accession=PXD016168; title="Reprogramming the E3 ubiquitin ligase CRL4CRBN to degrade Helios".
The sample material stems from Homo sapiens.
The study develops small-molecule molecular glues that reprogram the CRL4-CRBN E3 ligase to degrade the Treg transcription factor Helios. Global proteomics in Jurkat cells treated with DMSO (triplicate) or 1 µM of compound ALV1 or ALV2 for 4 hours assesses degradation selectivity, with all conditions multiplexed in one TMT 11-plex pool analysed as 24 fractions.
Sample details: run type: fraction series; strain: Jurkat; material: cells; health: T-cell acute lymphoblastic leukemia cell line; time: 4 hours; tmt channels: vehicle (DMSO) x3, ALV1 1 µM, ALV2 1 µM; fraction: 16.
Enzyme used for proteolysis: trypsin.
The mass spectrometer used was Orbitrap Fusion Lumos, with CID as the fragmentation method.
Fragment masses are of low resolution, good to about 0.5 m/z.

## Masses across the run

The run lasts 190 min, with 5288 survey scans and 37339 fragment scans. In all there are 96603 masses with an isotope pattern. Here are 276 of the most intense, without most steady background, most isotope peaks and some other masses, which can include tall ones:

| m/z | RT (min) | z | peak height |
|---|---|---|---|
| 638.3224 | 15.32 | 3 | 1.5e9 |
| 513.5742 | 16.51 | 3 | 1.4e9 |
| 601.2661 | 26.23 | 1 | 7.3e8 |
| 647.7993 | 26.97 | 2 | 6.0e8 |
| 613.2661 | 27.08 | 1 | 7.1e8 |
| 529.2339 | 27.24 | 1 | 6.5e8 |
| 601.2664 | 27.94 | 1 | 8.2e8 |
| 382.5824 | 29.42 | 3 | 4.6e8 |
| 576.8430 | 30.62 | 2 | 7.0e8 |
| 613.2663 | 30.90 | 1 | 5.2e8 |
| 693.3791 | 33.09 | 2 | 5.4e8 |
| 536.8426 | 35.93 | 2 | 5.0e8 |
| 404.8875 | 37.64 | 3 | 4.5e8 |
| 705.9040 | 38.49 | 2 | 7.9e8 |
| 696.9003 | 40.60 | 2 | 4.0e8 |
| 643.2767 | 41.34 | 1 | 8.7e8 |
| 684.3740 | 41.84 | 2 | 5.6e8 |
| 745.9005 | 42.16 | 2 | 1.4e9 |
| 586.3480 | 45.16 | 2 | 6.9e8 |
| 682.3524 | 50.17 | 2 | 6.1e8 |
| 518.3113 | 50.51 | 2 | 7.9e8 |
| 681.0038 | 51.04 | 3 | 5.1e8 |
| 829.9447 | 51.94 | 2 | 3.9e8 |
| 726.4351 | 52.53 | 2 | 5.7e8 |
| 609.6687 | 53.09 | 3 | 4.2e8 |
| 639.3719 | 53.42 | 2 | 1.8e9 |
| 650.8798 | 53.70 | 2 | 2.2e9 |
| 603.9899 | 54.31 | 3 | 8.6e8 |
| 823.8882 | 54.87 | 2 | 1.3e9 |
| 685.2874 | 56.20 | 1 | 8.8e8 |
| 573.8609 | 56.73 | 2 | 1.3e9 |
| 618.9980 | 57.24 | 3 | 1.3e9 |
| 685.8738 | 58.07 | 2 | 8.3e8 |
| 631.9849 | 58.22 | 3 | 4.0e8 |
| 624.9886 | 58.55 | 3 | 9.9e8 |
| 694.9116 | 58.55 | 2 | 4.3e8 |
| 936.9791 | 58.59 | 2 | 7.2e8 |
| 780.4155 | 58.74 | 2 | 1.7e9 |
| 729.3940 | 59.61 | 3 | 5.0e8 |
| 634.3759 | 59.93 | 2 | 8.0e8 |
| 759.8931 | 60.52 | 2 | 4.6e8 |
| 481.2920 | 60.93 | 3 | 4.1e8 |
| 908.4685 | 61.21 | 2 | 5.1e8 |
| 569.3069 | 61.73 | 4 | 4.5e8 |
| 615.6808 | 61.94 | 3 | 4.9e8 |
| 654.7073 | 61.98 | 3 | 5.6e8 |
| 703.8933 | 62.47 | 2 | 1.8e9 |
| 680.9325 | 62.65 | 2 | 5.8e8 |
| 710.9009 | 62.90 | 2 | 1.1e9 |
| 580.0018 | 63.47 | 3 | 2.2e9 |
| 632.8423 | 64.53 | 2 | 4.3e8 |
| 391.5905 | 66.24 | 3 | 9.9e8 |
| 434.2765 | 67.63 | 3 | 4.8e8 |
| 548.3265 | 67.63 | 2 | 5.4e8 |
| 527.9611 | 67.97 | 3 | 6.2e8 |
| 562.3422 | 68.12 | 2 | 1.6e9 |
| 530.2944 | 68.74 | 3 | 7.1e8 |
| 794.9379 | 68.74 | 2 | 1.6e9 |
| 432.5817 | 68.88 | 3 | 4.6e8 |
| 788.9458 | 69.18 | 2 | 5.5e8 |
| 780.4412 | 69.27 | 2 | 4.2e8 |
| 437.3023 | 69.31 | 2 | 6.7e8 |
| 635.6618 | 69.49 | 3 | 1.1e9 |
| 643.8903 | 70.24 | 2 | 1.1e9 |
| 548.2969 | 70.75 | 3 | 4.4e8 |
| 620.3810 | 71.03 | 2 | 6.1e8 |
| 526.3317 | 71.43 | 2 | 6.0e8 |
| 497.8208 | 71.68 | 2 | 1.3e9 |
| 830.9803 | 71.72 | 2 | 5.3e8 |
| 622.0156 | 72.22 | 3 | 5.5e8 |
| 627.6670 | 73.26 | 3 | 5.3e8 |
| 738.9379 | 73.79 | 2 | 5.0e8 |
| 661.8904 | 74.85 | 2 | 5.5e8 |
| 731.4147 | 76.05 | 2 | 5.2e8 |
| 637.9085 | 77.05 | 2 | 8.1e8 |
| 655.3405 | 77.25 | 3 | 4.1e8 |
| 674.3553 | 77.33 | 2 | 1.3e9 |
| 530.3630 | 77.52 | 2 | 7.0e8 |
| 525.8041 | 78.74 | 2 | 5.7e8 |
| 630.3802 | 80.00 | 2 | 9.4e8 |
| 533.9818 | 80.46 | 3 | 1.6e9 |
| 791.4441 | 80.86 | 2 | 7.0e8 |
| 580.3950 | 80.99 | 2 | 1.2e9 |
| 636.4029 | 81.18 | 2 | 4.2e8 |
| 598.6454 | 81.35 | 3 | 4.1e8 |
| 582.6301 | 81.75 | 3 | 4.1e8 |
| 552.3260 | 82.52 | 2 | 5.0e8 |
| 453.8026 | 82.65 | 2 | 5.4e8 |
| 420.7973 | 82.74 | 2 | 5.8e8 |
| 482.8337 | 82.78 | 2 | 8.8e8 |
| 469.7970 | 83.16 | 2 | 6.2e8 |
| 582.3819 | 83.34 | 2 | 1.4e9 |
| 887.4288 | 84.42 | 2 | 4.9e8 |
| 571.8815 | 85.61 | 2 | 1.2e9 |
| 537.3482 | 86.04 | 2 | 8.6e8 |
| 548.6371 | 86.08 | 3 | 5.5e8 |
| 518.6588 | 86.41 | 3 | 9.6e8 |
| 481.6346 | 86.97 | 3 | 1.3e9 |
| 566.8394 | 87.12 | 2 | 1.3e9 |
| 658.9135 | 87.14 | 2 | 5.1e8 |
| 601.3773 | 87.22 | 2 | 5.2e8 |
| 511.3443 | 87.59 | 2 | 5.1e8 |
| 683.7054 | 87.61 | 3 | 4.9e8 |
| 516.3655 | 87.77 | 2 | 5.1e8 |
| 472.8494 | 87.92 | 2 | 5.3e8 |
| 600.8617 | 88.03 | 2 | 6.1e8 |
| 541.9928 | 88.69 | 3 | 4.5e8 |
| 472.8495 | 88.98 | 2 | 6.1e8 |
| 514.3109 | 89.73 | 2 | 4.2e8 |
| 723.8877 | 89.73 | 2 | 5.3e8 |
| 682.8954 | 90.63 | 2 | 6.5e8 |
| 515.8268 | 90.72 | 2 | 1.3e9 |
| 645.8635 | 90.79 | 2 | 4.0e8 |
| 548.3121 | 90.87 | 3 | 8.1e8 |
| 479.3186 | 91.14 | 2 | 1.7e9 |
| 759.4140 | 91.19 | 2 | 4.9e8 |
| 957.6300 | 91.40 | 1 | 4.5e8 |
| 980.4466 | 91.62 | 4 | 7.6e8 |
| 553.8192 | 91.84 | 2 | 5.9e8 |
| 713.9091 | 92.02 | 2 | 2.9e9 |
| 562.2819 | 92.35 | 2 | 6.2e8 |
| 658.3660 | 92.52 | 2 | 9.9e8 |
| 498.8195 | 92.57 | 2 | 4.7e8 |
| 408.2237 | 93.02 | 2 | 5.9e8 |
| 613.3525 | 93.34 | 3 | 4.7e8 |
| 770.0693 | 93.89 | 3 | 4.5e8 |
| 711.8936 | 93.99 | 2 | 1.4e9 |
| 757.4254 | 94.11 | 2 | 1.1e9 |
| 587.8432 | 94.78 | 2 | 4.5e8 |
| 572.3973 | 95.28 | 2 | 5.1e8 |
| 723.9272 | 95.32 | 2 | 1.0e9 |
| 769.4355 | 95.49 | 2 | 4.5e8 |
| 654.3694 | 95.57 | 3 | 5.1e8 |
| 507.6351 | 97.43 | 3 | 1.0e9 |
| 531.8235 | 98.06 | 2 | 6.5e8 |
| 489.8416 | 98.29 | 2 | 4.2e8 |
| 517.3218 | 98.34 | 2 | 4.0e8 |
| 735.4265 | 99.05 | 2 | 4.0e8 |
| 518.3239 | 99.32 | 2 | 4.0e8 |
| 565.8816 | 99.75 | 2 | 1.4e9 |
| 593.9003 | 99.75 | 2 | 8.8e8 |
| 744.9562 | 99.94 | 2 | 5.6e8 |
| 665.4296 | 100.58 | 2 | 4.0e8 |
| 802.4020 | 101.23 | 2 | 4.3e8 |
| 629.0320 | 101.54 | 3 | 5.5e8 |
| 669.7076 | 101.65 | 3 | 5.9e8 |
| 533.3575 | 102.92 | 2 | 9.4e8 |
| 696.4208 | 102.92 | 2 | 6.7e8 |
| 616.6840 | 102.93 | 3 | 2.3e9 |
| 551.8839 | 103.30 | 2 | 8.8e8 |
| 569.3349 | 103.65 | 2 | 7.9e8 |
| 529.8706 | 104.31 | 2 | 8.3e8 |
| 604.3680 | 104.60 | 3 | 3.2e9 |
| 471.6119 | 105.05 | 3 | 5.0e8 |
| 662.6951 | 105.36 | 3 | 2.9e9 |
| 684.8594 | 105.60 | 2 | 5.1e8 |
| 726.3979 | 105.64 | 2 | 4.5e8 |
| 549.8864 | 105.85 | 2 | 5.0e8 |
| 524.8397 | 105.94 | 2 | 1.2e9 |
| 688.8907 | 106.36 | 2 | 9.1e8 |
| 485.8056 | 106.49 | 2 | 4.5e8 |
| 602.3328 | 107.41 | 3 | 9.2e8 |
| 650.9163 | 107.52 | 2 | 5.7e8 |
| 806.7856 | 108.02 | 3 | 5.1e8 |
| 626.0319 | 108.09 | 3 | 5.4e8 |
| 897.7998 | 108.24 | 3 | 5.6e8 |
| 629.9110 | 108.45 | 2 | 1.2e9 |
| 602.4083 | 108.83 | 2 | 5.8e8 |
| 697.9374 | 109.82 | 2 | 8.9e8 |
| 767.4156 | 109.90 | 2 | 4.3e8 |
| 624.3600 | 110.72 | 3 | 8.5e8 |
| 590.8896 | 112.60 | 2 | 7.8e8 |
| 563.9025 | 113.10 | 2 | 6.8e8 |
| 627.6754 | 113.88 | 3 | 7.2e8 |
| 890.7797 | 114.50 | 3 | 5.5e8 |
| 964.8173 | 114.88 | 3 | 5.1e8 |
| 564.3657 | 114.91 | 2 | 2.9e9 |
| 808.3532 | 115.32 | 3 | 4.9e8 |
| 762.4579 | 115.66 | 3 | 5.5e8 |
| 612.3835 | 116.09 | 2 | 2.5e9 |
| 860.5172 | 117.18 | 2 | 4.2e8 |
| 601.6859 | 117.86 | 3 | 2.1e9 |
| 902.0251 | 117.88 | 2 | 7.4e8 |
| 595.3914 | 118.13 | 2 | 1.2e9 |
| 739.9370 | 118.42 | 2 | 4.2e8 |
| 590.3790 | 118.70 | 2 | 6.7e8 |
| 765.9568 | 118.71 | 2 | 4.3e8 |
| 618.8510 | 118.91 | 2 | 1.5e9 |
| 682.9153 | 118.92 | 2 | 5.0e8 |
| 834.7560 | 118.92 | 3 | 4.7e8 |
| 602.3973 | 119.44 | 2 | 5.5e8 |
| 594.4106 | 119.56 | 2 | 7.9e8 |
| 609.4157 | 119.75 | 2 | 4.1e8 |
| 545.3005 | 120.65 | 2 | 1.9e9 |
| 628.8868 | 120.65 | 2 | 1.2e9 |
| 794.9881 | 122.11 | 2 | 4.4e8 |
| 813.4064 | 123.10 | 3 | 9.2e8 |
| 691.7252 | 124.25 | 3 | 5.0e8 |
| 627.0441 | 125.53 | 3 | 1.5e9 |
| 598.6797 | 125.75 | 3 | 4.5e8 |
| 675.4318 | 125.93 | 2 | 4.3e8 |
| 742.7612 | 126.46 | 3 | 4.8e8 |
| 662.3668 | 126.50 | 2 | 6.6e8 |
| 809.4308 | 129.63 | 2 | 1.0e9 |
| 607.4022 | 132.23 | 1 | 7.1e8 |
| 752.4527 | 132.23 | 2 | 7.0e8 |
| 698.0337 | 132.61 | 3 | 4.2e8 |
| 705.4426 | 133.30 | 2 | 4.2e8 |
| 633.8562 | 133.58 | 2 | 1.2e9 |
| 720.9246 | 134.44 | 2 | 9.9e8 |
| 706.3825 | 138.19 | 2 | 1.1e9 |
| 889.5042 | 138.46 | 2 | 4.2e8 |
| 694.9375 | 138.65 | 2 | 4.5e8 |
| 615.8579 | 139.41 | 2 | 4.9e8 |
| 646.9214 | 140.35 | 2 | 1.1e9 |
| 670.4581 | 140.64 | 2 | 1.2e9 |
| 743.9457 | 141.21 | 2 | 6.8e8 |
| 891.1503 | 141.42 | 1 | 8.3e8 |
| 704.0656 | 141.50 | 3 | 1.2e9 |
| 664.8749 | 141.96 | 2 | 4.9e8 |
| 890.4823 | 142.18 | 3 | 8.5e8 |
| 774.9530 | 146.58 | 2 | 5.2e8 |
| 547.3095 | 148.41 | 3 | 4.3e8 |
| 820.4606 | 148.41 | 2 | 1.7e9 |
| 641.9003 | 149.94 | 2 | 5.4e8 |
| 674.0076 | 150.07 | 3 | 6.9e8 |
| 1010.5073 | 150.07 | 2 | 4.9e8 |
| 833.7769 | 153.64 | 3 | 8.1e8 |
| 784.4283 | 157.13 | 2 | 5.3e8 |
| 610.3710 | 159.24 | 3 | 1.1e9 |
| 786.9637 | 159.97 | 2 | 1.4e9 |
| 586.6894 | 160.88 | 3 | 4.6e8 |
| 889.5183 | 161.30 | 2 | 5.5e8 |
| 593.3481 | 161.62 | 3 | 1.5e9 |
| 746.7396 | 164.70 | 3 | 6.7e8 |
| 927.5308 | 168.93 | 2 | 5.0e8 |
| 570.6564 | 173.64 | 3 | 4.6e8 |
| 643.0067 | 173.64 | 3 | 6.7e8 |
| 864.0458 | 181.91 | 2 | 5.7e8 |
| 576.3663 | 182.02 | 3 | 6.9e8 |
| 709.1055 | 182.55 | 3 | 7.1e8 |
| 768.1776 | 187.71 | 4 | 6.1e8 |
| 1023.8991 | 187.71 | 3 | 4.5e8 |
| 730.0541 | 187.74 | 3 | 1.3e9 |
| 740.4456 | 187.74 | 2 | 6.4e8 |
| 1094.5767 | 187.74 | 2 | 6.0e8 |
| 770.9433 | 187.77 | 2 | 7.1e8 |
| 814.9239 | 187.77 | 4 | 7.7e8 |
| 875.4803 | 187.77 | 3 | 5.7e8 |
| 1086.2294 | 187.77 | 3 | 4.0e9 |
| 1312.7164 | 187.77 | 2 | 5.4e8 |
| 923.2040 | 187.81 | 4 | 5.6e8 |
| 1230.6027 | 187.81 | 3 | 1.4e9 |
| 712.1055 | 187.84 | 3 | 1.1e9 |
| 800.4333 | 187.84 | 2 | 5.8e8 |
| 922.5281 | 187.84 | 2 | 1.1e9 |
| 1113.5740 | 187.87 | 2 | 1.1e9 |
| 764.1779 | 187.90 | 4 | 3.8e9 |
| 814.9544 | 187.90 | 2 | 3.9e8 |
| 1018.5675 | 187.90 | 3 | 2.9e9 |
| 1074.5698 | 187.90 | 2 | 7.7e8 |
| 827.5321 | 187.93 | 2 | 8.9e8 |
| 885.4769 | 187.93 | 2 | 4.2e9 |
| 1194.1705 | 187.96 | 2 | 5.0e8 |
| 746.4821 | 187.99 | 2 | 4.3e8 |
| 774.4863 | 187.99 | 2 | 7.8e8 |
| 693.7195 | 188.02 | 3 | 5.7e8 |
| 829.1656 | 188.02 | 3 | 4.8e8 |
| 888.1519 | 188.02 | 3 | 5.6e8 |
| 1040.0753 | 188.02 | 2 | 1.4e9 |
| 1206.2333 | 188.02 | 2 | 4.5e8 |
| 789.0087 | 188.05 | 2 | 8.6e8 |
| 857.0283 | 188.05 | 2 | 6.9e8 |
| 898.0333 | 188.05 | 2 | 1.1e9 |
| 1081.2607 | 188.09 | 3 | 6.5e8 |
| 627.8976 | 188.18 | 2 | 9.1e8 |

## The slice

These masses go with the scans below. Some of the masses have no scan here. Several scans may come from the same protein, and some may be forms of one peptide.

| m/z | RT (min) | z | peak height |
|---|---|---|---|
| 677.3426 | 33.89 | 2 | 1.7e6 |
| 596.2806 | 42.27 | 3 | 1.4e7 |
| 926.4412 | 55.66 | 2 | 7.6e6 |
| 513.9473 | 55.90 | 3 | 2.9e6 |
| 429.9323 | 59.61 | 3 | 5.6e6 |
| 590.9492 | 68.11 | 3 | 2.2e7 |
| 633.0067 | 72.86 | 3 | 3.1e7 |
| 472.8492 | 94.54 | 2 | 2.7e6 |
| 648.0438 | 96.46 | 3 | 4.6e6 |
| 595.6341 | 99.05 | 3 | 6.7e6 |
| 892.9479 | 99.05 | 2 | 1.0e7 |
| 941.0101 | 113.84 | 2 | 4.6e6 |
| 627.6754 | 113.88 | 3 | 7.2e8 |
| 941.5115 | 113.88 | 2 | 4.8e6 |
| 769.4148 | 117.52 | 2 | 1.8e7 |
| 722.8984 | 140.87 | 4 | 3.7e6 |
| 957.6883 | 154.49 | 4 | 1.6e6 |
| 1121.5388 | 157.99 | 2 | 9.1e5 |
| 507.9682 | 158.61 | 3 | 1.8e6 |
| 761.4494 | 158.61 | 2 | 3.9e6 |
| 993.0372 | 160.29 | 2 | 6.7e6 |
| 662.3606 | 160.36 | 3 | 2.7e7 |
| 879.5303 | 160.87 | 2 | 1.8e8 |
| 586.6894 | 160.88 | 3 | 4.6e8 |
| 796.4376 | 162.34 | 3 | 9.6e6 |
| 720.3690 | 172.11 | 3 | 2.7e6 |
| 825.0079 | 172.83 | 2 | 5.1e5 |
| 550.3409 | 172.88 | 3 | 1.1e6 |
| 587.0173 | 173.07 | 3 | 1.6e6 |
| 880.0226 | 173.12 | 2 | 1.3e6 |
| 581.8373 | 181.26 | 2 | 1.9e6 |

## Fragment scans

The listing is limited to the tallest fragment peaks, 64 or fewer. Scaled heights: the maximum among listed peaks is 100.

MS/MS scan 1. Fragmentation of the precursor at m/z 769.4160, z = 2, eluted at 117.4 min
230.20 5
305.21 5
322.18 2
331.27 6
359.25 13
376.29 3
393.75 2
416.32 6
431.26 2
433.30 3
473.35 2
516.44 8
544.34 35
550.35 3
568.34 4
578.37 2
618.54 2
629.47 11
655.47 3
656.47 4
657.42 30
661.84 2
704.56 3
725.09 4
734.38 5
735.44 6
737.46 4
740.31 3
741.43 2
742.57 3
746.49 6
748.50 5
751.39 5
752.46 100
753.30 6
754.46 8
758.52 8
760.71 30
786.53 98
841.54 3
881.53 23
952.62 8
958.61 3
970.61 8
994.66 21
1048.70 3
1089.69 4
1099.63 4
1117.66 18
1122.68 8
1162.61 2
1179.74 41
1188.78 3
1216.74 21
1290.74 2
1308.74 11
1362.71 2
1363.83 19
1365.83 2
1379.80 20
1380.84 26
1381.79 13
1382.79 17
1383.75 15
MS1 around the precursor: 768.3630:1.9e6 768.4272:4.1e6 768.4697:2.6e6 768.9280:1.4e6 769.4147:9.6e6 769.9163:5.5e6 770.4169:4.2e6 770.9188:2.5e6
First choice: (+229.16)-EGQIEPSFVFR
Probability correct: 0.99
From: Phosphatidylinositol 4-phosphate 3-kinase C2 domain-containing subunit alpha (PIK3C2A, O00443)
Peaks accounted for:
305.21 → y2-NH3
322.18 → y2
331.27 → a1
359.25 → b1
416.32 → b2
516.44 → a3
544.34 → b3
550.35 → y4-H2O
568.34 → y4
629.47 → a4
655.47 → y5
657.42 → b4
735.44 → y6-NH3
752.46 → y6
753.30 → y6 iso1
758.52 → a5
760.71 → prec-H2O^2
786.53 → b5
881.53 → y7
952.62 → b7-H2O
970.61 → b7
994.66 → y8
1089.69 → a8
1099.63 → b8-H2O
1117.66 → b8
1122.68 → y9
1162.61 → y10-NH3
1179.74 → y10
1188.78 → a9
1216.74 → b9
1363.83 → b10

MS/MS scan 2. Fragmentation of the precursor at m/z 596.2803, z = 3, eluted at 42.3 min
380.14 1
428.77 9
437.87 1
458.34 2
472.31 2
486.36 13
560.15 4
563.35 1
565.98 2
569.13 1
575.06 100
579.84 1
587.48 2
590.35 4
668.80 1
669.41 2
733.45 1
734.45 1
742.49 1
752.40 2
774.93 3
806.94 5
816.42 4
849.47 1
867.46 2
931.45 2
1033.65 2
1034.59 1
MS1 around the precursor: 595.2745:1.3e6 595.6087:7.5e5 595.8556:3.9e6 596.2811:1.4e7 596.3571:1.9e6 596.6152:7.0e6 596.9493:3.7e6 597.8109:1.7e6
First choice: (+229.16)-RPEEDDM(+15.99)AFFER
Probability correct: 0.99
From: Protein FAM221A (FAM221A, A4D161)
Peaks accounted for:
428.77 → b5^2
486.36 → b6^2
560.15 → b7^2
590.35 → prec-H2O^3
806.94 → b11^2
816.42 → y6

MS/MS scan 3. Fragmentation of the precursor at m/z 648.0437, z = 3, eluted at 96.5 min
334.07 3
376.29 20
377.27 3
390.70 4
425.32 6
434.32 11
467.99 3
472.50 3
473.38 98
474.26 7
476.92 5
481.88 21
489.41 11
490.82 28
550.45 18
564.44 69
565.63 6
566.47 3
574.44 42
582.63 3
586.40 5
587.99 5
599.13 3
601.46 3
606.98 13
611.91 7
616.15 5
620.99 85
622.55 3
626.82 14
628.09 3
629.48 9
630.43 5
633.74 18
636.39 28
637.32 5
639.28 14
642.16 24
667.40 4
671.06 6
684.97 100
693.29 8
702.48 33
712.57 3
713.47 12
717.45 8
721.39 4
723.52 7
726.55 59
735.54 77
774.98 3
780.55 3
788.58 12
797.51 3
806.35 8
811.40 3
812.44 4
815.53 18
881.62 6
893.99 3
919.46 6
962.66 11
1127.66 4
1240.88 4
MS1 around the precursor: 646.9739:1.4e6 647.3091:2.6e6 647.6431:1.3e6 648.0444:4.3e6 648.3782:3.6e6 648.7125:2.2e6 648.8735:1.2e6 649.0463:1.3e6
First choice: (+229.16)-DLQHGSLFLQTPK(+229.16)
Probability correct: 0.99
From: L-lactate dehydrogenase B chain (LDHB, P07195)
Peaks accounted for:
376.29 → y1
377.27 → y1 iso1
434.32 → b6^2
473.38 → y2
474.26 → y2 iso1
481.88 → y6^2 or b7-H2O^2
490.82 → b7^2
564.44 → b8^2
574.44 → y3
586.40 → b3
611.91 → b9-H2O^2
620.99 → b9^2
642.16 → prec-H2O^3
684.97 → b10^2
702.48 → y4
723.52 → b4
726.55 → b11-H2O^2
735.54 → b11^2
774.98 → b12-H2O^2
780.55 → b5
797.51 → y5-H2O
815.53 → y5
962.66 → y6
1127.66 → b8

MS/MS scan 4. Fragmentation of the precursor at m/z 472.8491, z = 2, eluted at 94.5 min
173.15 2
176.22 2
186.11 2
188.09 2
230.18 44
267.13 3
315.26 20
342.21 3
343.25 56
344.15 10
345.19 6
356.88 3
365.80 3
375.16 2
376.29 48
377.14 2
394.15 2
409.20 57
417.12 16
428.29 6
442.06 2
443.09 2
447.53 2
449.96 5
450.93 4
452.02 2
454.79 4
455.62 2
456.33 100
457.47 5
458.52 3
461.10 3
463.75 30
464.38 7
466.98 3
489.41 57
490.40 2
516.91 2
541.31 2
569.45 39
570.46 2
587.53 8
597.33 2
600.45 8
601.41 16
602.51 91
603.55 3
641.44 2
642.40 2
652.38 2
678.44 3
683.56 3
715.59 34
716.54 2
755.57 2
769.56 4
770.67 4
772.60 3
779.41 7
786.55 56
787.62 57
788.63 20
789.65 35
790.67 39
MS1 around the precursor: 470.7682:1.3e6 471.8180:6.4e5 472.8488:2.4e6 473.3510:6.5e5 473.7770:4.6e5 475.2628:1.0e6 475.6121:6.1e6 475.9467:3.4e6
First choice: none found

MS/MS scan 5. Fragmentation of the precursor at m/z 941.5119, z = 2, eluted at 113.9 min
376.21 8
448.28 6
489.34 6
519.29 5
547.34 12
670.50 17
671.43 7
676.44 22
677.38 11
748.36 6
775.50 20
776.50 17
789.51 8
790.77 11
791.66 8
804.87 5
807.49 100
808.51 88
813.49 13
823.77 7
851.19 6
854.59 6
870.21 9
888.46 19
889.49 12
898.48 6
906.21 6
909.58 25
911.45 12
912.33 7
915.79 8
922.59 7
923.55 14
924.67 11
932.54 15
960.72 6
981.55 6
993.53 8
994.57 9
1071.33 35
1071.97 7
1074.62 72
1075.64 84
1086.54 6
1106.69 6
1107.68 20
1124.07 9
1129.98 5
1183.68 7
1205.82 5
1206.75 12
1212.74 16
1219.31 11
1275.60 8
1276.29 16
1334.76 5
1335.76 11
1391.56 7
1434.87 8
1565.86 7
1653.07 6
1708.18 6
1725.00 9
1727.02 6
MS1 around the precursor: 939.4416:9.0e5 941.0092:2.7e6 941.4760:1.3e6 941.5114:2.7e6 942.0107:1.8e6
First choice: (+229.16)-SMVEVLADHPGELVR with an M+1 precursor
Probability correct: 0.99
From: Runt-related transcription factor 1 (RUNX1, Q01196)
Peaks accounted for:
448.28 → b2
519.29 → a3
547.34 → b3
670.50 → y6
671.43 → y6 iso1
676.44 → b4
677.38 → b4 iso1
775.50 → b5
789.51 → y7-H2O
807.49 → y7
888.46 → b6
889.49 → b6 iso1
922.59 → y8
993.53 → y9
1074.62 → b8
1106.69 → y10
1183.68 → a9
1205.82 → y11
1334.76 → y12

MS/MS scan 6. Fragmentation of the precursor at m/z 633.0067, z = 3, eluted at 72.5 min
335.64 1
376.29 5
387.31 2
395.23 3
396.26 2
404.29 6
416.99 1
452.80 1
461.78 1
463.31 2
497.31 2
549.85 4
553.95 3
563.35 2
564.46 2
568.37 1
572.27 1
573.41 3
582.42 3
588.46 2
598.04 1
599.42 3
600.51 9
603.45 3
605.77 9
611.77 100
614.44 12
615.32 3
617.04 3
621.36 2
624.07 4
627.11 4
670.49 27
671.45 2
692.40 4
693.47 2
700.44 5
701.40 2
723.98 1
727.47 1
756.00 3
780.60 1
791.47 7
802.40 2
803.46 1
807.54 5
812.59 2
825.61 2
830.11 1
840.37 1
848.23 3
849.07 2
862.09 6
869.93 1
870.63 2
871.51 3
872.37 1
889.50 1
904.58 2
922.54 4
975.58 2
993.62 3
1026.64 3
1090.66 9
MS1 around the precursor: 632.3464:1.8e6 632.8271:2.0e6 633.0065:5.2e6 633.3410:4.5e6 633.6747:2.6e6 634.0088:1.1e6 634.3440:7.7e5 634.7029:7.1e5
First choice: (+229.16)-SM(+15.99)VEVLADHPGELVR
Probability correct: 0.99
From: Runt-related transcription factor 1 (RUNX1, Q01196)
Peaks accounted for:
404.29 → y7^2
553.95 → y10^2
573.41 → y5
603.45 → y11^2
605.77 → b9-H2O^2 or b9-NH3^2
614.44 → b9^2
670.49 → y6
671.45 → y6 iso1
692.40 → b4
693.47 → b4 iso1
756.00 → b12^2
791.47 → b5
807.54 → y7
812.59 → b13^2
862.09 → b14^2
922.54 → y8
993.62 → y9
1090.66 → b8

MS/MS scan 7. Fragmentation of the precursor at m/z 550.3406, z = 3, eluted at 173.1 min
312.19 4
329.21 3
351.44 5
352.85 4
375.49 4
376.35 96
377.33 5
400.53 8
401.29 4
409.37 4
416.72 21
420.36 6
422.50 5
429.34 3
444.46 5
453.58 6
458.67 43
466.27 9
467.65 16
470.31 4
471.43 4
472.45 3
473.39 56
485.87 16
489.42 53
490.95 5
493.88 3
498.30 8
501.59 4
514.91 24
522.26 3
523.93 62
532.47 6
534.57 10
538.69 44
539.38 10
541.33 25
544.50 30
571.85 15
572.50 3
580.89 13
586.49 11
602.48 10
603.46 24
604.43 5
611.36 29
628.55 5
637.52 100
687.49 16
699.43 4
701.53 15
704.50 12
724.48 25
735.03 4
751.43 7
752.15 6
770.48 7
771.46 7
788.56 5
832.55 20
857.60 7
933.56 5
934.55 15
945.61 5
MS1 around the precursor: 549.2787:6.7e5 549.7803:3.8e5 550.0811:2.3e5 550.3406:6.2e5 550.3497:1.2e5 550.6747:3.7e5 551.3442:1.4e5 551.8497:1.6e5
First choice: (+229.16)-SATIVMLTNLK(+229.16)
Probability correct: 0.99
From: Receptor-type tyrosine-protein phosphatase epsilon (PTPRE, P23469)
Peaks accounted for:
376.35 → y1
377.33 → y1 iso1
409.37 → y5^2
416.72 → b6^2
473.39 → b7^2
489.42 → y2
514.91 → b8-H2O^2
523.93 → b8^2
544.50 → prec-H2O^3
571.85 → b9-H2O^2 or y8-H2O^2
580.89 → y8^2 or b9^2
586.49 → y3-NH3
602.48 → b4
603.46 → y3
604.43 → y3 iso1
637.52 → b10^2
687.49 → y4-NH3
701.53 → b5
704.50 → y4
832.55 → b6
945.61 → b7

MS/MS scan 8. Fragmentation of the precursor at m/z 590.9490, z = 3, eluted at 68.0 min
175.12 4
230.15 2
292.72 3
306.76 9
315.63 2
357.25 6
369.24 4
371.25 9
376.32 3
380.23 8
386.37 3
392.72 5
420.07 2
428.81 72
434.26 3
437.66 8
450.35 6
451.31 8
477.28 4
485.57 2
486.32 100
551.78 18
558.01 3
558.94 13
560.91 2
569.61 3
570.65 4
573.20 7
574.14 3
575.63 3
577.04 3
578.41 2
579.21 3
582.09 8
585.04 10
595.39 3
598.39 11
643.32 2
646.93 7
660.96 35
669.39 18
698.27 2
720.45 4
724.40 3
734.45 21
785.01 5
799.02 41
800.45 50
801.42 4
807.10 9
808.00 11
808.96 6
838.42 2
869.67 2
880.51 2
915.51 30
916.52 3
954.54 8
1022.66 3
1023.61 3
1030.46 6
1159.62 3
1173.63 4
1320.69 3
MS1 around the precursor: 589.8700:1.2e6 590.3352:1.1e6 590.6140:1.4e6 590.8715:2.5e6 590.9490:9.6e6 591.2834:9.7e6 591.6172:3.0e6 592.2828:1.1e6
Compared with scan 2, the neutral mass is about 15.99 Da lighter. Shared peaks include scan 2's b5^2 and b6^2. Shifted by that mass, divided by the ion's charge: that scan's b7^2 to 551.78, b11^2 to 799.02, y6 to 800.45.
First choice: (+229.16)-RPEEDDMAFFER
Probability correct: 0.99
From: Protein FAM221A (FAM221A, A4D161)
Peaks accounted for:
175.12 → y1
306.76 → b3^2
371.25 → b4^2
386.37 → b1
428.81 → b5^2
434.26 → y3-NH3
451.31 → y3
477.28 → b6-H2O^2
486.32 → b6^2
551.78 → b7^2
585.04 → prec-H2O^3
595.39 → b3-NH3
598.39 → y4
660.96 → b9^2
669.39 → y5
724.40 → b4-NH3
734.45 → b10^2
799.02 → b11^2
800.45 → y6
801.42 → y6 iso1
838.42 → b5-H2O
915.51 → y7
916.52 → y7 iso1
954.54 → b6-NH3
1030.46 → y8
1159.62 → y9
1173.63 → b8
1320.69 → b9

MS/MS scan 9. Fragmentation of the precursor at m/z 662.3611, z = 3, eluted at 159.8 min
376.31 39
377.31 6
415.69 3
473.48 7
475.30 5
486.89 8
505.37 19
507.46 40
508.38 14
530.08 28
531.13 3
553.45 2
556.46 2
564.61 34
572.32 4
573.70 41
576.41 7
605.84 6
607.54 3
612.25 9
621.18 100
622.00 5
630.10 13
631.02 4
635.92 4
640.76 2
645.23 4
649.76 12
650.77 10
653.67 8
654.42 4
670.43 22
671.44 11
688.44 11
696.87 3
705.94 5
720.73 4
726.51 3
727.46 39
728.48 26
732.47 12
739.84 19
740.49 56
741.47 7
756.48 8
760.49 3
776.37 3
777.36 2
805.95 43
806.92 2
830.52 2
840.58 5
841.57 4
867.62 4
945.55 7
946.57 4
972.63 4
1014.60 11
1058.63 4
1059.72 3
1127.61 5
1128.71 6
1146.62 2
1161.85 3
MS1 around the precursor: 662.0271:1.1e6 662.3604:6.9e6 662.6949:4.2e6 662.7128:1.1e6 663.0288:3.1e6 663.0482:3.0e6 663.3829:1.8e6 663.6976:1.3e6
First choice: (+229.16)-TVEEAADLSLGYMK(+229.16)
Probability correct: 0.99
From: Isoaspartyl peptidase/L-asparaginase (ASRGL1, Q7L266)
Peaks accounted for:
376.31 → y1
377.31 → y1 iso1
507.46 → y2
508.38 → y2 iso1
530.08 → b8^2
564.61 → b9-H2O^2
573.70 → b9^2
621.18 → b10-H2O^2
630.10 → b10^2
649.76 → y10^2 or b11-H2O^2
670.43 → y3
671.44 → y3 iso1
688.44 → b4
727.46 → y4
739.84 → b12^2
830.52 → b6
840.58 → y5
945.55 → b7
946.57 → b7 iso1
1058.63 → b8
1059.72 → b8 iso1
1127.61 → b9-H2O

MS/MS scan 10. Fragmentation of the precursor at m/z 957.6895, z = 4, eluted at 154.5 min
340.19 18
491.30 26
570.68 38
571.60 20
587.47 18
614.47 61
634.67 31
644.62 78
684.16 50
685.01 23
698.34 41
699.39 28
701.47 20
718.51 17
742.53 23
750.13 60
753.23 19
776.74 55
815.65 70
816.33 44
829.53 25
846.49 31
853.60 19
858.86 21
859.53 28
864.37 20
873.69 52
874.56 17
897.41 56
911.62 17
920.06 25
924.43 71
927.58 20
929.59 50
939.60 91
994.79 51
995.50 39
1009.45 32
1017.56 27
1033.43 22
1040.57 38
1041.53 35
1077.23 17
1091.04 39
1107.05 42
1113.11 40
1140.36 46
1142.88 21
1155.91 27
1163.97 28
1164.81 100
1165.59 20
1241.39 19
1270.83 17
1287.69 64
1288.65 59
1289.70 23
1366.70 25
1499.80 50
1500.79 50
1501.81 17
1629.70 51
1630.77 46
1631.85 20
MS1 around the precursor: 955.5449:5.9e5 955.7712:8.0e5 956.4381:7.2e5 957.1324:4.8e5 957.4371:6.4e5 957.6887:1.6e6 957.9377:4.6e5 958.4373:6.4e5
First choice: no confident match

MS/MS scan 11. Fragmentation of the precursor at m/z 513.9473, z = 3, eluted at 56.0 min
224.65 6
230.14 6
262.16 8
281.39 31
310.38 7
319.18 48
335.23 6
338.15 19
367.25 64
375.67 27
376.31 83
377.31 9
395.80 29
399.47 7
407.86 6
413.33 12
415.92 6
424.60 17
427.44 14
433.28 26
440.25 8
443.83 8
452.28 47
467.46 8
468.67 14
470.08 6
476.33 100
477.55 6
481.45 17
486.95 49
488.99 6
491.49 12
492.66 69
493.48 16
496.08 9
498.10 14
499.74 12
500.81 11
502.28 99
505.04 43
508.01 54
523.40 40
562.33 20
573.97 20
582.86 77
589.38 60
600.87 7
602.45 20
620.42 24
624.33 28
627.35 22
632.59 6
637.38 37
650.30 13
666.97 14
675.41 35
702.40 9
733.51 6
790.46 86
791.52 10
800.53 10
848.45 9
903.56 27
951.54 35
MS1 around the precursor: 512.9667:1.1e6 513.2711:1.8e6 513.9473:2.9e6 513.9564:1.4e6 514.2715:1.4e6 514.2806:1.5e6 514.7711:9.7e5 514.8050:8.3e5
First choice: (+229.16)-M(+15.99)NALDLNM(+15.99)K(+229.16)
Probability correct: 0.99
From: Heme oxygenase 2 (HMOX2, P30519)
Peaks accounted for:
262.16 → y2^2
319.18 → y3^2
338.15 → b4^2
375.67 → y4^2
376.31 → y1
395.80 → b5^2
433.28 → y5^2
452.28 → b6^2
508.01 → prec-H2O^3
523.40 → y2
562.33 → b3
637.38 → y3
675.41 → b4
733.51 → y4-NH3
790.46 → b5
791.52 → b5 iso1
848.45 → y5-NH3
903.56 → b6

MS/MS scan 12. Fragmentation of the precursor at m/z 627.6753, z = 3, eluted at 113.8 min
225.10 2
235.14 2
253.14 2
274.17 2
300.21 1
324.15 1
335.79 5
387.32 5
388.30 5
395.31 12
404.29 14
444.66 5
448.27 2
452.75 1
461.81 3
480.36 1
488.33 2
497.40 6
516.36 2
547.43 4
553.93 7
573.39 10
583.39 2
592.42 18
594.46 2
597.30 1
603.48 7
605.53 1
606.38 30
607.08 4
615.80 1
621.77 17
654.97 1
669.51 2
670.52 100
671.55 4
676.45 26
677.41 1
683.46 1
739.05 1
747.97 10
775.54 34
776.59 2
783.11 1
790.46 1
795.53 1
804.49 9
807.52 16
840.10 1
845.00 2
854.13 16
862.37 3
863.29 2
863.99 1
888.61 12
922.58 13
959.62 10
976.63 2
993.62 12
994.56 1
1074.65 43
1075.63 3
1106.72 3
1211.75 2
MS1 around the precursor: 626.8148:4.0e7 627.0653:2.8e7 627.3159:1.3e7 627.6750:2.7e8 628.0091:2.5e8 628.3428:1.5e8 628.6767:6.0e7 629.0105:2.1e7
Compared with scan 6, the neutral mass is about 15.99 Da lighter. Recurring here: scan 6's y5, y6, y7, y7^2, y8, y9, y10^2 and y11^2. Moved by the same mass, divided by the ion's charge: that scan's b4 to 676.45, b5 to 775.54, b8 to 1074.65, b9^2 to 606.38, b12^2 to 747.97.
First choice: (+229.16)-SMVEVLADHPGELVR
Probability correct: 0.99
From: Runt-related transcription factor 1 (RUNX1, Q01196)
Peaks accounted for:
335.79 → y6^2
387.32 → y3
395.31 → y7-H2O^2
404.29 → y7^2
448.27 → b2
461.81 → y8^2
488.33 → y9-H2O^2
497.40 → y9^2
547.43 → b3
553.93 → y10^2
573.39 → y5
603.48 → y11^2
606.38 → b9^2
621.77 → prec-H2O^3
670.52 → y6
671.55 → y6 iso1
676.45 → b4
677.41 → b4 iso1
747.97 → b12^2
775.54 → b5
776.59 → b5 iso1
804.49 → b13^2
807.52 → y7
854.13 → b14^2
888.61 → b6
922.58 → y8
959.62 → b7
993.62 → y9
994.56 → y9 iso1
1074.65 → b8
1075.63 → b8 iso1
1106.72 → y10
1211.75 → b9

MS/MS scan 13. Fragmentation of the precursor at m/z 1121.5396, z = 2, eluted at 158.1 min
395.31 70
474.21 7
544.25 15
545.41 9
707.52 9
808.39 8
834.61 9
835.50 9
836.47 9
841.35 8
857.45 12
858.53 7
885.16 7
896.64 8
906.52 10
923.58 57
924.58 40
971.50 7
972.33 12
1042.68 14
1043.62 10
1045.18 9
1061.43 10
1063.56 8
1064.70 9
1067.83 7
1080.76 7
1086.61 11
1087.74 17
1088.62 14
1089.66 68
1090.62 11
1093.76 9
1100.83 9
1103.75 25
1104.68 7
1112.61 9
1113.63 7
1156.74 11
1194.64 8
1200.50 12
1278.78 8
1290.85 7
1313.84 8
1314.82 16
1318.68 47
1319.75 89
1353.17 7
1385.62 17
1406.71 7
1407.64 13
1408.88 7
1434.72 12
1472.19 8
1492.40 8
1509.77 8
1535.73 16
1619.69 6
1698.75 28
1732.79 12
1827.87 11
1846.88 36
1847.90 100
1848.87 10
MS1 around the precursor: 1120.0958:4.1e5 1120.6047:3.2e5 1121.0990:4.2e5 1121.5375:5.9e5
First choice: (+229.16)-GQEYTDYIN(+0.98)ASFIDGYR
Probability correct: 0.90
From: Receptor-type tyrosine-protein phosphatase epsilon (PTPRE, P23469)
Peaks accounted for:
395.31 → y3
544.25 → b3
707.52 → b4
808.39 → b5
857.45 → y7
858.53 → y7 iso1
906.52 → b6-NH3
923.58 → b6
924.58 → b6 iso1
1086.61 → b7
1112.61 → prec-H2O^2
1156.74 → y10
1314.82 → b9
1319.75 → y11
1385.62 → b10
1434.72 → y12
1535.73 → y13
1619.69 → b12
1698.75 → y14
1732.79 → b13
1827.87 → y15
1847.90 → b14
1848.87 → b14 iso1

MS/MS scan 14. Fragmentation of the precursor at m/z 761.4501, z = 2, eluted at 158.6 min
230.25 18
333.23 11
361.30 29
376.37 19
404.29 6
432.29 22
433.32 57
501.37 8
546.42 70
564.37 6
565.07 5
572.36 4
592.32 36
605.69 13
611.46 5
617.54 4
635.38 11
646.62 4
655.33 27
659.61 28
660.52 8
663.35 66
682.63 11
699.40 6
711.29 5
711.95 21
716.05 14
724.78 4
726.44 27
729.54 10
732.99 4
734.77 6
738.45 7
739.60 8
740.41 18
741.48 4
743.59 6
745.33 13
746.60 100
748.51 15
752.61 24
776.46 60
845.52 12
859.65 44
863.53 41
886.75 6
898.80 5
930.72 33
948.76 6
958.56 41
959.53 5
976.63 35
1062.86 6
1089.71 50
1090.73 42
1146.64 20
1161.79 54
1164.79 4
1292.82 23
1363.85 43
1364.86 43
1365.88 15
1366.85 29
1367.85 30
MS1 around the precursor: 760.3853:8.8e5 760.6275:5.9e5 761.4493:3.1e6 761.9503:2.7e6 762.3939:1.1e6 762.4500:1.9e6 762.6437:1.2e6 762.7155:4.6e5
First choice: (+229.16)-MAC(+57.02)AISILGK(+229.16)
Probability correct: 0.99
From: L-lactate dehydrogenase B chain (LDHB, P07195)
Peaks accounted for:
333.23 → a1
361.30 → b1
376.37 → y1
404.29 → a2
432.29 → b2
433.32 → y2
546.42 → y3
564.37 → a3
592.32 → b3
635.38 → a4
659.61 → y4
660.52 → y4 iso1
663.35 → b4
729.54 → y5-NH3
746.60 → y5
748.51 → a5
752.61 → prec-H2O^2
776.46 → b5
845.52 → b6-H2O
859.65 → y6
863.53 → b6
930.72 → y7
958.56 → b7-H2O
959.53 → b7-H2O iso1
976.63 → b7
1089.71 → b8
1090.73 → y8
1146.64 → b9
1161.79 → y9

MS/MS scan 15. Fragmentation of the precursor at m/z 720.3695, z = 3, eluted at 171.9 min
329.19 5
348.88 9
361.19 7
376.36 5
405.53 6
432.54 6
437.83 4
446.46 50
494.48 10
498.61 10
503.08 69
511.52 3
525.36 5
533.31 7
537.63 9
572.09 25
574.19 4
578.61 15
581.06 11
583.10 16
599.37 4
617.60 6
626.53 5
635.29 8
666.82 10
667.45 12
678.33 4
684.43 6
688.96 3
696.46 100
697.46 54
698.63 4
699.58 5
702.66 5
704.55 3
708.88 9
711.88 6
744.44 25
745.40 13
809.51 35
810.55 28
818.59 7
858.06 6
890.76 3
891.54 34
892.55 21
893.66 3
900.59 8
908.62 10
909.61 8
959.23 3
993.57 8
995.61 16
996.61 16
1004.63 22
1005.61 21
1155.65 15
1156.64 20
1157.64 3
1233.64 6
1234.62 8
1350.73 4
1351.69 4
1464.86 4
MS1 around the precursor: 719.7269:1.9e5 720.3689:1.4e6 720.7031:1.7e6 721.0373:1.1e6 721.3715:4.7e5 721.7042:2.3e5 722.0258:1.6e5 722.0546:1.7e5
First choice: (+229.16)-TDSPNFLC(+57.02)SVLPTHWR
Probability correct: 0.99
From: Runt-related transcription factor 1 (RUNX1, Q01196)
Peaks accounted for:
348.88 → y5^2
361.19 → y2
405.53 → y6^2
446.46 → b2 or b6^2
498.61 → y8^2
503.08 → b7^2
533.31 → b3
572.09 → y14^3
578.61 → y9^2
583.10 → b8^2
599.37 → y4
696.46 → y5
697.46 → y5 iso1
699.58 → y11-H2O^2
744.44 → b5
745.40 → b5 iso1
809.51 → y6
891.54 → b6
892.55 → b6 iso1
908.62 → y7
995.61 → y8
1004.63 → b7
1155.65 → y9
1233.64 → b9-H2O
1234.62 → b9-NH3
1350.73 → b10

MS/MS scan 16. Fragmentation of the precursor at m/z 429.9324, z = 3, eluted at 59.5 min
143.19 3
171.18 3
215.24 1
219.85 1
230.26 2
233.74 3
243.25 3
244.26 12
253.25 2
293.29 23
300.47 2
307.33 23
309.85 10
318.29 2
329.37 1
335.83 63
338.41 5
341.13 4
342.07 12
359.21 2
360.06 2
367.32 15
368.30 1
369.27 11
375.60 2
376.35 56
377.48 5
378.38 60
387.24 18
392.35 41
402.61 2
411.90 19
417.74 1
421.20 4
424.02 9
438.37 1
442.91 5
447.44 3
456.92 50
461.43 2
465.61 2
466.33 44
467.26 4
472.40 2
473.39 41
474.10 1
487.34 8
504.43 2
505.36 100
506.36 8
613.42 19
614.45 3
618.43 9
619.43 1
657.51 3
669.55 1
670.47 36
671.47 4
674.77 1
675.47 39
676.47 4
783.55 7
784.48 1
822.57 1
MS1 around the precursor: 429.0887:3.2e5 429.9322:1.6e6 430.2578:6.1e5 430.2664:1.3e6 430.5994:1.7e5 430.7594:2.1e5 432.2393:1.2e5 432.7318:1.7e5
First choice: (+229.16)-HVFGLEK(+229.16)
Probability correct: 0.99
From: Actin maturation protease (ACTMAP, Q5BKX5)
Peaks accounted for:
233.74 → b2^2
307.33 → b3^2
309.85 → y3^2
335.83 → b4^2
338.41 → y4^2
367.32 → b1
368.30 → b1 iso1
376.35 → y1
377.48 → y1 iso1
392.35 → b5^2
411.90 → y5^2
424.02 → prec-H2O^3
456.92 → b6^2
461.43 → y6^2
466.33 → b2
467.26 → b2 iso1
487.34 → y2-H2O
505.36 → y2
506.36 → y2 iso1
613.42 → b3
614.45 → b3 iso1
618.43 → y3
619.43 → y3 iso1
657.51 → y4-H2O
670.47 → b4
671.47 → b4 iso1
675.47 → y4
676.47 → y4 iso1
783.55 → b5
784.48 → b5 iso1
822.57 → y5

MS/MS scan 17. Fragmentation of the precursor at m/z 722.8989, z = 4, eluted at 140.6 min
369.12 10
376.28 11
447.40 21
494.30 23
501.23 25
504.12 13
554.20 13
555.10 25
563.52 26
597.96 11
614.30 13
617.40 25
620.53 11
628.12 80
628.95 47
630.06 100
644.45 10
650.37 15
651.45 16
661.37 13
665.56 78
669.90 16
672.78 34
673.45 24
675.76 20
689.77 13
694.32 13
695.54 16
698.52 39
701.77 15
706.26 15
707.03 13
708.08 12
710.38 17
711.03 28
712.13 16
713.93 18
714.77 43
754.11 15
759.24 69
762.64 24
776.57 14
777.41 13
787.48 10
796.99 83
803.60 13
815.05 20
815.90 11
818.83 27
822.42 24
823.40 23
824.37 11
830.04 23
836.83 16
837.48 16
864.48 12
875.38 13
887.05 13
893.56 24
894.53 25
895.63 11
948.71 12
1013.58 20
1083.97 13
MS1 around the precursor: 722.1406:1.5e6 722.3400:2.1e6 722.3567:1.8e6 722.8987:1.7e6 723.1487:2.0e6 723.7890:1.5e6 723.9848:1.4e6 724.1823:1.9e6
First choice: unassigned

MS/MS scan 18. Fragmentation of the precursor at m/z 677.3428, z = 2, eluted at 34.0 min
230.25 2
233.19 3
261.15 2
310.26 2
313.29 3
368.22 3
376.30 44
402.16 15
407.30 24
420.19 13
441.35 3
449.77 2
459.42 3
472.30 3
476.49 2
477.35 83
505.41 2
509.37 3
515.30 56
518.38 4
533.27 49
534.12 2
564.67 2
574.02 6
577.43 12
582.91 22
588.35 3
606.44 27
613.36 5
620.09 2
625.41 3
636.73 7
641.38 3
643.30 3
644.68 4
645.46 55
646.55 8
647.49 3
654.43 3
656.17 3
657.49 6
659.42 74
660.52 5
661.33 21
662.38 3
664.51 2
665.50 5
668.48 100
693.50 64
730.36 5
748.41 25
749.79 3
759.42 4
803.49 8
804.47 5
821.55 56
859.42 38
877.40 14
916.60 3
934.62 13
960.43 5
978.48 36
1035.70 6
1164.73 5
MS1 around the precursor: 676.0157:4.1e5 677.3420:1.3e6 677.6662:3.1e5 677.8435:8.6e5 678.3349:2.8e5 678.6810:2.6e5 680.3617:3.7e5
First choice: (+42.01)-M(+15.99)ETLQSETK(+229.16)
Probability correct: 0.99
From: Cell cycle regulator of non-homologous end joining (CYREN, Q9BWK5)
Peaks accounted for:
376.30 → y1
402.16 → b3-H2O
420.19 → b3
477.35 → y2
515.30 → b4-H2O
518.38 → y7^2
533.27 → b4
534.12 → b4 iso1
582.91 → y8^2
588.35 → y3-H2O
606.44 → y3
643.30 → b5-H2O
661.33 → b5
662.38 → b5 iso1
668.48 → prec-H2O^2
693.50 → y4
730.36 → b6-H2O
748.41 → b6
803.49 → y5-H2O
821.55 → y5
859.42 → b7-H2O
877.40 → b7
916.60 → y6-H2O
934.62 → y6
960.43 → b8-H2O
978.48 → b8
1035.70 → y7
1164.73 → y8

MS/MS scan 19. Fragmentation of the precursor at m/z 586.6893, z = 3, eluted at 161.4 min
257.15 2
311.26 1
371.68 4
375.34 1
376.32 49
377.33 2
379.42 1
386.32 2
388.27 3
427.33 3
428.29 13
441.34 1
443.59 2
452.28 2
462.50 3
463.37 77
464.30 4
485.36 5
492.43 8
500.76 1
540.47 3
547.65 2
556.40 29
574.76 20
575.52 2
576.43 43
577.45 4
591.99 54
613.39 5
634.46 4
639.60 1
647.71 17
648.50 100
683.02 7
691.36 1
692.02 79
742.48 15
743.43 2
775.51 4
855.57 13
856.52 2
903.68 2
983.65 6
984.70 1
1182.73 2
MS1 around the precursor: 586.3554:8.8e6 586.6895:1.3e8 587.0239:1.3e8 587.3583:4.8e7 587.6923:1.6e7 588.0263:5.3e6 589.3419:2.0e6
First choice: (+229.16)-GVVQELQQAISK(+229.16)
Probability correct: 0.99
From: Elongation factor 1-delta (EEF1D, P29692)
Peaks accounted for:
376.32 → y1
377.33 → y1 iso1
386.32 → b2
388.27 → y5^2
428.29 → b6^2
452.28 → y6^2
463.37 → y2
464.30 → y2 iso1
485.36 → b3
492.43 → b7^2
556.40 → b8^2
576.43 → y3
577.45 → y3 iso1
591.99 → b9^2
613.39 → b4
648.50 → b10^2
683.02 → b11-H2O^2
692.02 → b11^2
742.48 → b5
743.43 → b5 iso1
775.51 → y5
855.57 → b6
856.52 → b6 iso1
903.68 → y6
983.65 → b7
984.70 → b7 iso1
1182.73 → b9

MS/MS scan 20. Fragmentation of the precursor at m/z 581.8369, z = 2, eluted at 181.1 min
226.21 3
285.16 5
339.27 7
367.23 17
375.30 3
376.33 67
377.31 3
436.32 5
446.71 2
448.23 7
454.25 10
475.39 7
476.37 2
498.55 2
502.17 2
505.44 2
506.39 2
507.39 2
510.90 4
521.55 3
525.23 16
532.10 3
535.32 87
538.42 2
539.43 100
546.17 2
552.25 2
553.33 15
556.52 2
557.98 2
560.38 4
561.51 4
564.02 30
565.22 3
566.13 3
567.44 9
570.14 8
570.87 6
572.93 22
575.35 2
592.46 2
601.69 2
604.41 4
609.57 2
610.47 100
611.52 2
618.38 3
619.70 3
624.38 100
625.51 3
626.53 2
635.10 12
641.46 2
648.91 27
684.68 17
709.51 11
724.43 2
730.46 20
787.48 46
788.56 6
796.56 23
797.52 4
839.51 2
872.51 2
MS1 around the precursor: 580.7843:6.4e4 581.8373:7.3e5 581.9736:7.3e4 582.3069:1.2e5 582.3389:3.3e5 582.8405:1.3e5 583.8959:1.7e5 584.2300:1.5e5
First choice: unassigned

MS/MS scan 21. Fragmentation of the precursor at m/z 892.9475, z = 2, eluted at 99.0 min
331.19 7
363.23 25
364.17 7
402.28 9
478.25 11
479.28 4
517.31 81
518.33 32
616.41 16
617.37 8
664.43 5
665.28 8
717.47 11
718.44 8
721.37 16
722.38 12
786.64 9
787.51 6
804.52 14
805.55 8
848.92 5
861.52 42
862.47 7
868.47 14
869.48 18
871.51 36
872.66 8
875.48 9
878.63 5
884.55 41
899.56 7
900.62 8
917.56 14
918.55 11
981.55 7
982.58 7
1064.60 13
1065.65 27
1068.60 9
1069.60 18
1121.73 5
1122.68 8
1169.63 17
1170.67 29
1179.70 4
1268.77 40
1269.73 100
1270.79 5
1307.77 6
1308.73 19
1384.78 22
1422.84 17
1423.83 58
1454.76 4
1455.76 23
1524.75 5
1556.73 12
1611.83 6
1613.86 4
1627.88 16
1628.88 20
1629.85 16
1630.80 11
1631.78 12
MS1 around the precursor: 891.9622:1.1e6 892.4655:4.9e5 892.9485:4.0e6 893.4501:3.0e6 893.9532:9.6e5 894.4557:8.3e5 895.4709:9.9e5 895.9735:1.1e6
First choice: (+229.16)-TADVTSLFGGEDTSR
Probability correct: 0.99
From: Phosphatidylinositol 4-phosphate 3-kinase C2 domain-containing subunit alpha (PIK3C2A, O00443)
Peaks accounted for:
331.19 → b1
363.23 → y3
364.17 → y3 iso1
402.28 → b2
478.25 → y4
479.28 → y4 iso1
517.31 → b3
518.33 → b3 iso1
616.41 → b4
617.37 → b4 iso1
664.43 → y6
717.47 → b5
721.37 → y7
786.64 → b6-H2O
804.52 → b6
805.55 → b6 iso1
868.47 → y8
899.56 → b7-H2O
900.62 → b7-NH3
917.56 → b7
981.55 → y9
1064.60 → b8
1068.60 → y10
1121.73 → b9
1169.63 → y11
1268.77 → y12
1307.77 → b11
1422.84 → b12
1454.76 → y14

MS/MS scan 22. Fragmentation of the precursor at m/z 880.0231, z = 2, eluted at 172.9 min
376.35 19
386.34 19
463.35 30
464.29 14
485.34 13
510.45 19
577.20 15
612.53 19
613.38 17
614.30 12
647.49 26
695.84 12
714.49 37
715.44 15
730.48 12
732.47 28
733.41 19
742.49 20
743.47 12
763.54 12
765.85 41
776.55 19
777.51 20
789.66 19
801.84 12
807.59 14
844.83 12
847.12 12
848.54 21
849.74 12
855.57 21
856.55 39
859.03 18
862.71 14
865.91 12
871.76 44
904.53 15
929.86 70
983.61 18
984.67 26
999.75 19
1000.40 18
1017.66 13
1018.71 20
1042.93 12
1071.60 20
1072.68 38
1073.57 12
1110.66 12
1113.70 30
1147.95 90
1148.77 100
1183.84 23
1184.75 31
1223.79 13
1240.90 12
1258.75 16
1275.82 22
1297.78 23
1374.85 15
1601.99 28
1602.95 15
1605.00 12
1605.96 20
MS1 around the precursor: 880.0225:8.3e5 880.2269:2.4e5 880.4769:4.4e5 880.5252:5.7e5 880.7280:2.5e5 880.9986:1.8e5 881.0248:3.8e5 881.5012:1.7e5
Relative to scan 19, this peptide measures about 0.99 Da heavier. The peaks in common include scan 19's b2, b3, b5, b6, b7, y1 and y2.
First choice: (+229.16)-GVVQELQQ(+0.98)AISK(+229.16)
Probability correct: 0.95
From: Elongation factor 1-delta (EEF1D, P29692)
Peaks accounted for:
376.35 → y1
386.34 → b2
463.35 → y2
485.34 → b3
647.49 → y4
714.49 → a5
742.49 → b5
743.47 → b5 iso1
776.55 → y5
855.57 → b6
904.53 → y6
983.61 → b7
1017.66 → y7
1183.84 → b9

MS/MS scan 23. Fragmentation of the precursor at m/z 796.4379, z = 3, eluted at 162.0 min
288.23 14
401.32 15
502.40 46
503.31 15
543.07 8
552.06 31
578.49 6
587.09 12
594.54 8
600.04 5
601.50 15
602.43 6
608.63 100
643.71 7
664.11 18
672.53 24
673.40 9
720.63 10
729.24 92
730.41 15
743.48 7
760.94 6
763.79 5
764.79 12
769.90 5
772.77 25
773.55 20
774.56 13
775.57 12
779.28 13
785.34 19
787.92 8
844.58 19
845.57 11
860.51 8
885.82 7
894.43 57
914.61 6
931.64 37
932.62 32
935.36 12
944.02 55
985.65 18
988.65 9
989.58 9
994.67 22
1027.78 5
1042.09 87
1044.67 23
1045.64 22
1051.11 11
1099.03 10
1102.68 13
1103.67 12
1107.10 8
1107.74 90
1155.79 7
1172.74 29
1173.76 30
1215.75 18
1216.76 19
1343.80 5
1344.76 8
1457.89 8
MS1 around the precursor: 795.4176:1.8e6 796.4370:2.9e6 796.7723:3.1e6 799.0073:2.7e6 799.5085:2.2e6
First choice: (+229.16)-AEELTSQNIQLSNEVTLLR
Probability correct: 0.99
From: Cyclic AMP-dependent transcription factor ATF-7 (ATF7, P17544)
Peaks accounted for:
288.23 → y2
401.32 → y3
502.40 → y4
503.31 → y4 iso1
552.06 → b8^2
587.09 → y10^2
601.50 → y5
602.43 → y5 iso1
608.63 → b9^2
643.71 → y11^2
672.53 → b4 or b10^2
729.24 → b11^2
764.79 → y13^2
772.77 → b12^2
844.58 → y7
845.57 → y7 iso1
860.51 → b6
894.43 → b14^2
914.61 → y8-NH3
931.64 → y8
988.65 → b7
1044.67 → y9
1102.68 → b8
1107.10 → b18^2
1155.79 → y10-NH3
1172.74 → y10
1215.75 → b9
1343.80 → b10

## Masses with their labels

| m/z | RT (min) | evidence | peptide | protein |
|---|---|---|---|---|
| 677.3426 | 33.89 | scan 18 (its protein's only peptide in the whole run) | (+42.01)-M(+15.99)ETLQSETK(+229.16) | CYREN (rests on one peptide) |
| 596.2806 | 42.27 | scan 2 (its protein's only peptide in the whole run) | (+229.16)-RPEEDDM(+15.99)AFFER | FAM221A (rests on one peptide) |
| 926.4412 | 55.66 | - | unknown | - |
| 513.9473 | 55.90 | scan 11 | (+229.16)-M(+15.99)NALDLNM(+15.99)K(+229.16) | HMOX2 |
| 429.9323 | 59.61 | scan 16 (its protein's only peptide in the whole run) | (+229.16)-HVFGLEK(+229.16) | ACTMAP (rests on one peptide) |
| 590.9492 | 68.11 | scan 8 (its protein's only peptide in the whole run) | (+229.16)-RPEEDDMAFFER | FAM221A (rests on one peptide) |
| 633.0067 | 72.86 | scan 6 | (+229.16)-SM(+15.99)VEVLADHPGELVR | RUNX1 |
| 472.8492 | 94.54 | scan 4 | unknown | - |
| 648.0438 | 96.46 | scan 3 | (+229.16)-DLQHGSLFLQTPK(+229.16) | LDHB |
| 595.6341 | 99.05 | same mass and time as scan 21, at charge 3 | (+229.16)-TADVTSLFGGEDTSR | PIK3C2A |
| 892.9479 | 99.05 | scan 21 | (+229.16)-TADVTSLFGGEDTSR | PIK3C2A |
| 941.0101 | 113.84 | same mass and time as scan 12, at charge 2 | (+229.16)-SMVEVLADHPGELVR | RUNX1 |
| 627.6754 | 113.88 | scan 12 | (+229.16)-SMVEVLADHPGELVR | RUNX1 |
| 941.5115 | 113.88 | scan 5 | (+229.16)-SMVEVLADHPGELVR with an M+1 precursor | RUNX1 |
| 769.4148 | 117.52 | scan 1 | (+229.16)-EGQIEPSFVFR | PIK3C2A |
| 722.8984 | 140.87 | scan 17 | unknown | - |
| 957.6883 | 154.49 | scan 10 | unknown | - |
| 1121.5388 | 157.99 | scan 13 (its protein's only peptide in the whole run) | (+229.16)-GQEYTDYIN(+0.98)ASFIDGYR | PTPRE (rests on one peptide) |
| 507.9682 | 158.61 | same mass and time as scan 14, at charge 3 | (+229.16)-MAC(+57.02)AISILGK(+229.16) | LDHB |
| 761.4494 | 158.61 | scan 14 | (+229.16)-MAC(+57.02)AISILGK(+229.16) | LDHB |
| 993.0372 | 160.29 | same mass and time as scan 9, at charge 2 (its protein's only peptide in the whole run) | (+229.16)-TVEEAADLSLGYMK(+229.16) | ASRGL1 (rests on one peptide) |
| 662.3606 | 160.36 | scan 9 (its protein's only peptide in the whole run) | (+229.16)-TVEEAADLSLGYMK(+229.16) | ASRGL1 (rests on one peptide) |
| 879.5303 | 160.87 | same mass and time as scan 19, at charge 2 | (+229.16)-GVVQELQQAISK(+229.16) | EEF1D |
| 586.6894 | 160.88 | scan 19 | (+229.16)-GVVQELQQAISK(+229.16) | EEF1D |
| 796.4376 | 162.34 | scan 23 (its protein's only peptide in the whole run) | (+229.16)-AEELTSQNIQLSNEVTLLR | ATF7 (rests on one peptide) |
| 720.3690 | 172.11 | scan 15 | (+229.16)-TDSPNFLC(+57.02)SVLPTHWR | RUNX1 |
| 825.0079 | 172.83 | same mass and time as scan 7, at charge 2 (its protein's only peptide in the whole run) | (+229.16)-SATIVMLTNLK(+229.16) | PTPRE (rests on one peptide) |
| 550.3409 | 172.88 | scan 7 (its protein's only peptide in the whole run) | (+229.16)-SATIVMLTNLK(+229.16) | PTPRE (rests on one peptide) |
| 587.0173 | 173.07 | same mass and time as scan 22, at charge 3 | (+229.16)-GVVQELQQ(+0.98)AISK(+229.16) | EEF1D |
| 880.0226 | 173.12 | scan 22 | (+229.16)-GVVQELQQ(+0.98)AISK(+229.16) | EEF1D |
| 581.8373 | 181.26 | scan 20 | unknown | - |

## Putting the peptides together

- Scans 1 and 21: 2 peptides of Phosphatidylinositol 4-phosphate 3-kinase C2 domain-containing subunit alpha (PIK3C2A, O00443). These scans cover residues 614-628 and 1451-1461 of its 1686 residues.
- Scans 3 and 14: 2 peptides of L-lactate dehydrogenase B chain (LDHB, P07195). These scans cover residues 34-43 and 65-77 of its 334 residues.
- Scans 5, 6, 12 and 15: 2 peptides of Runt-related transcription factor 1 (RUNX1, Q01196). These scans cover residues 50-80 of its 453 residues.
- Scans 7 and 13: 2 peptides of Receptor-type tyrosine-protein phosphatase epsilon (PTPRE, P23469). These scans cover residues 227-237 and 475-491 of its 700 residues.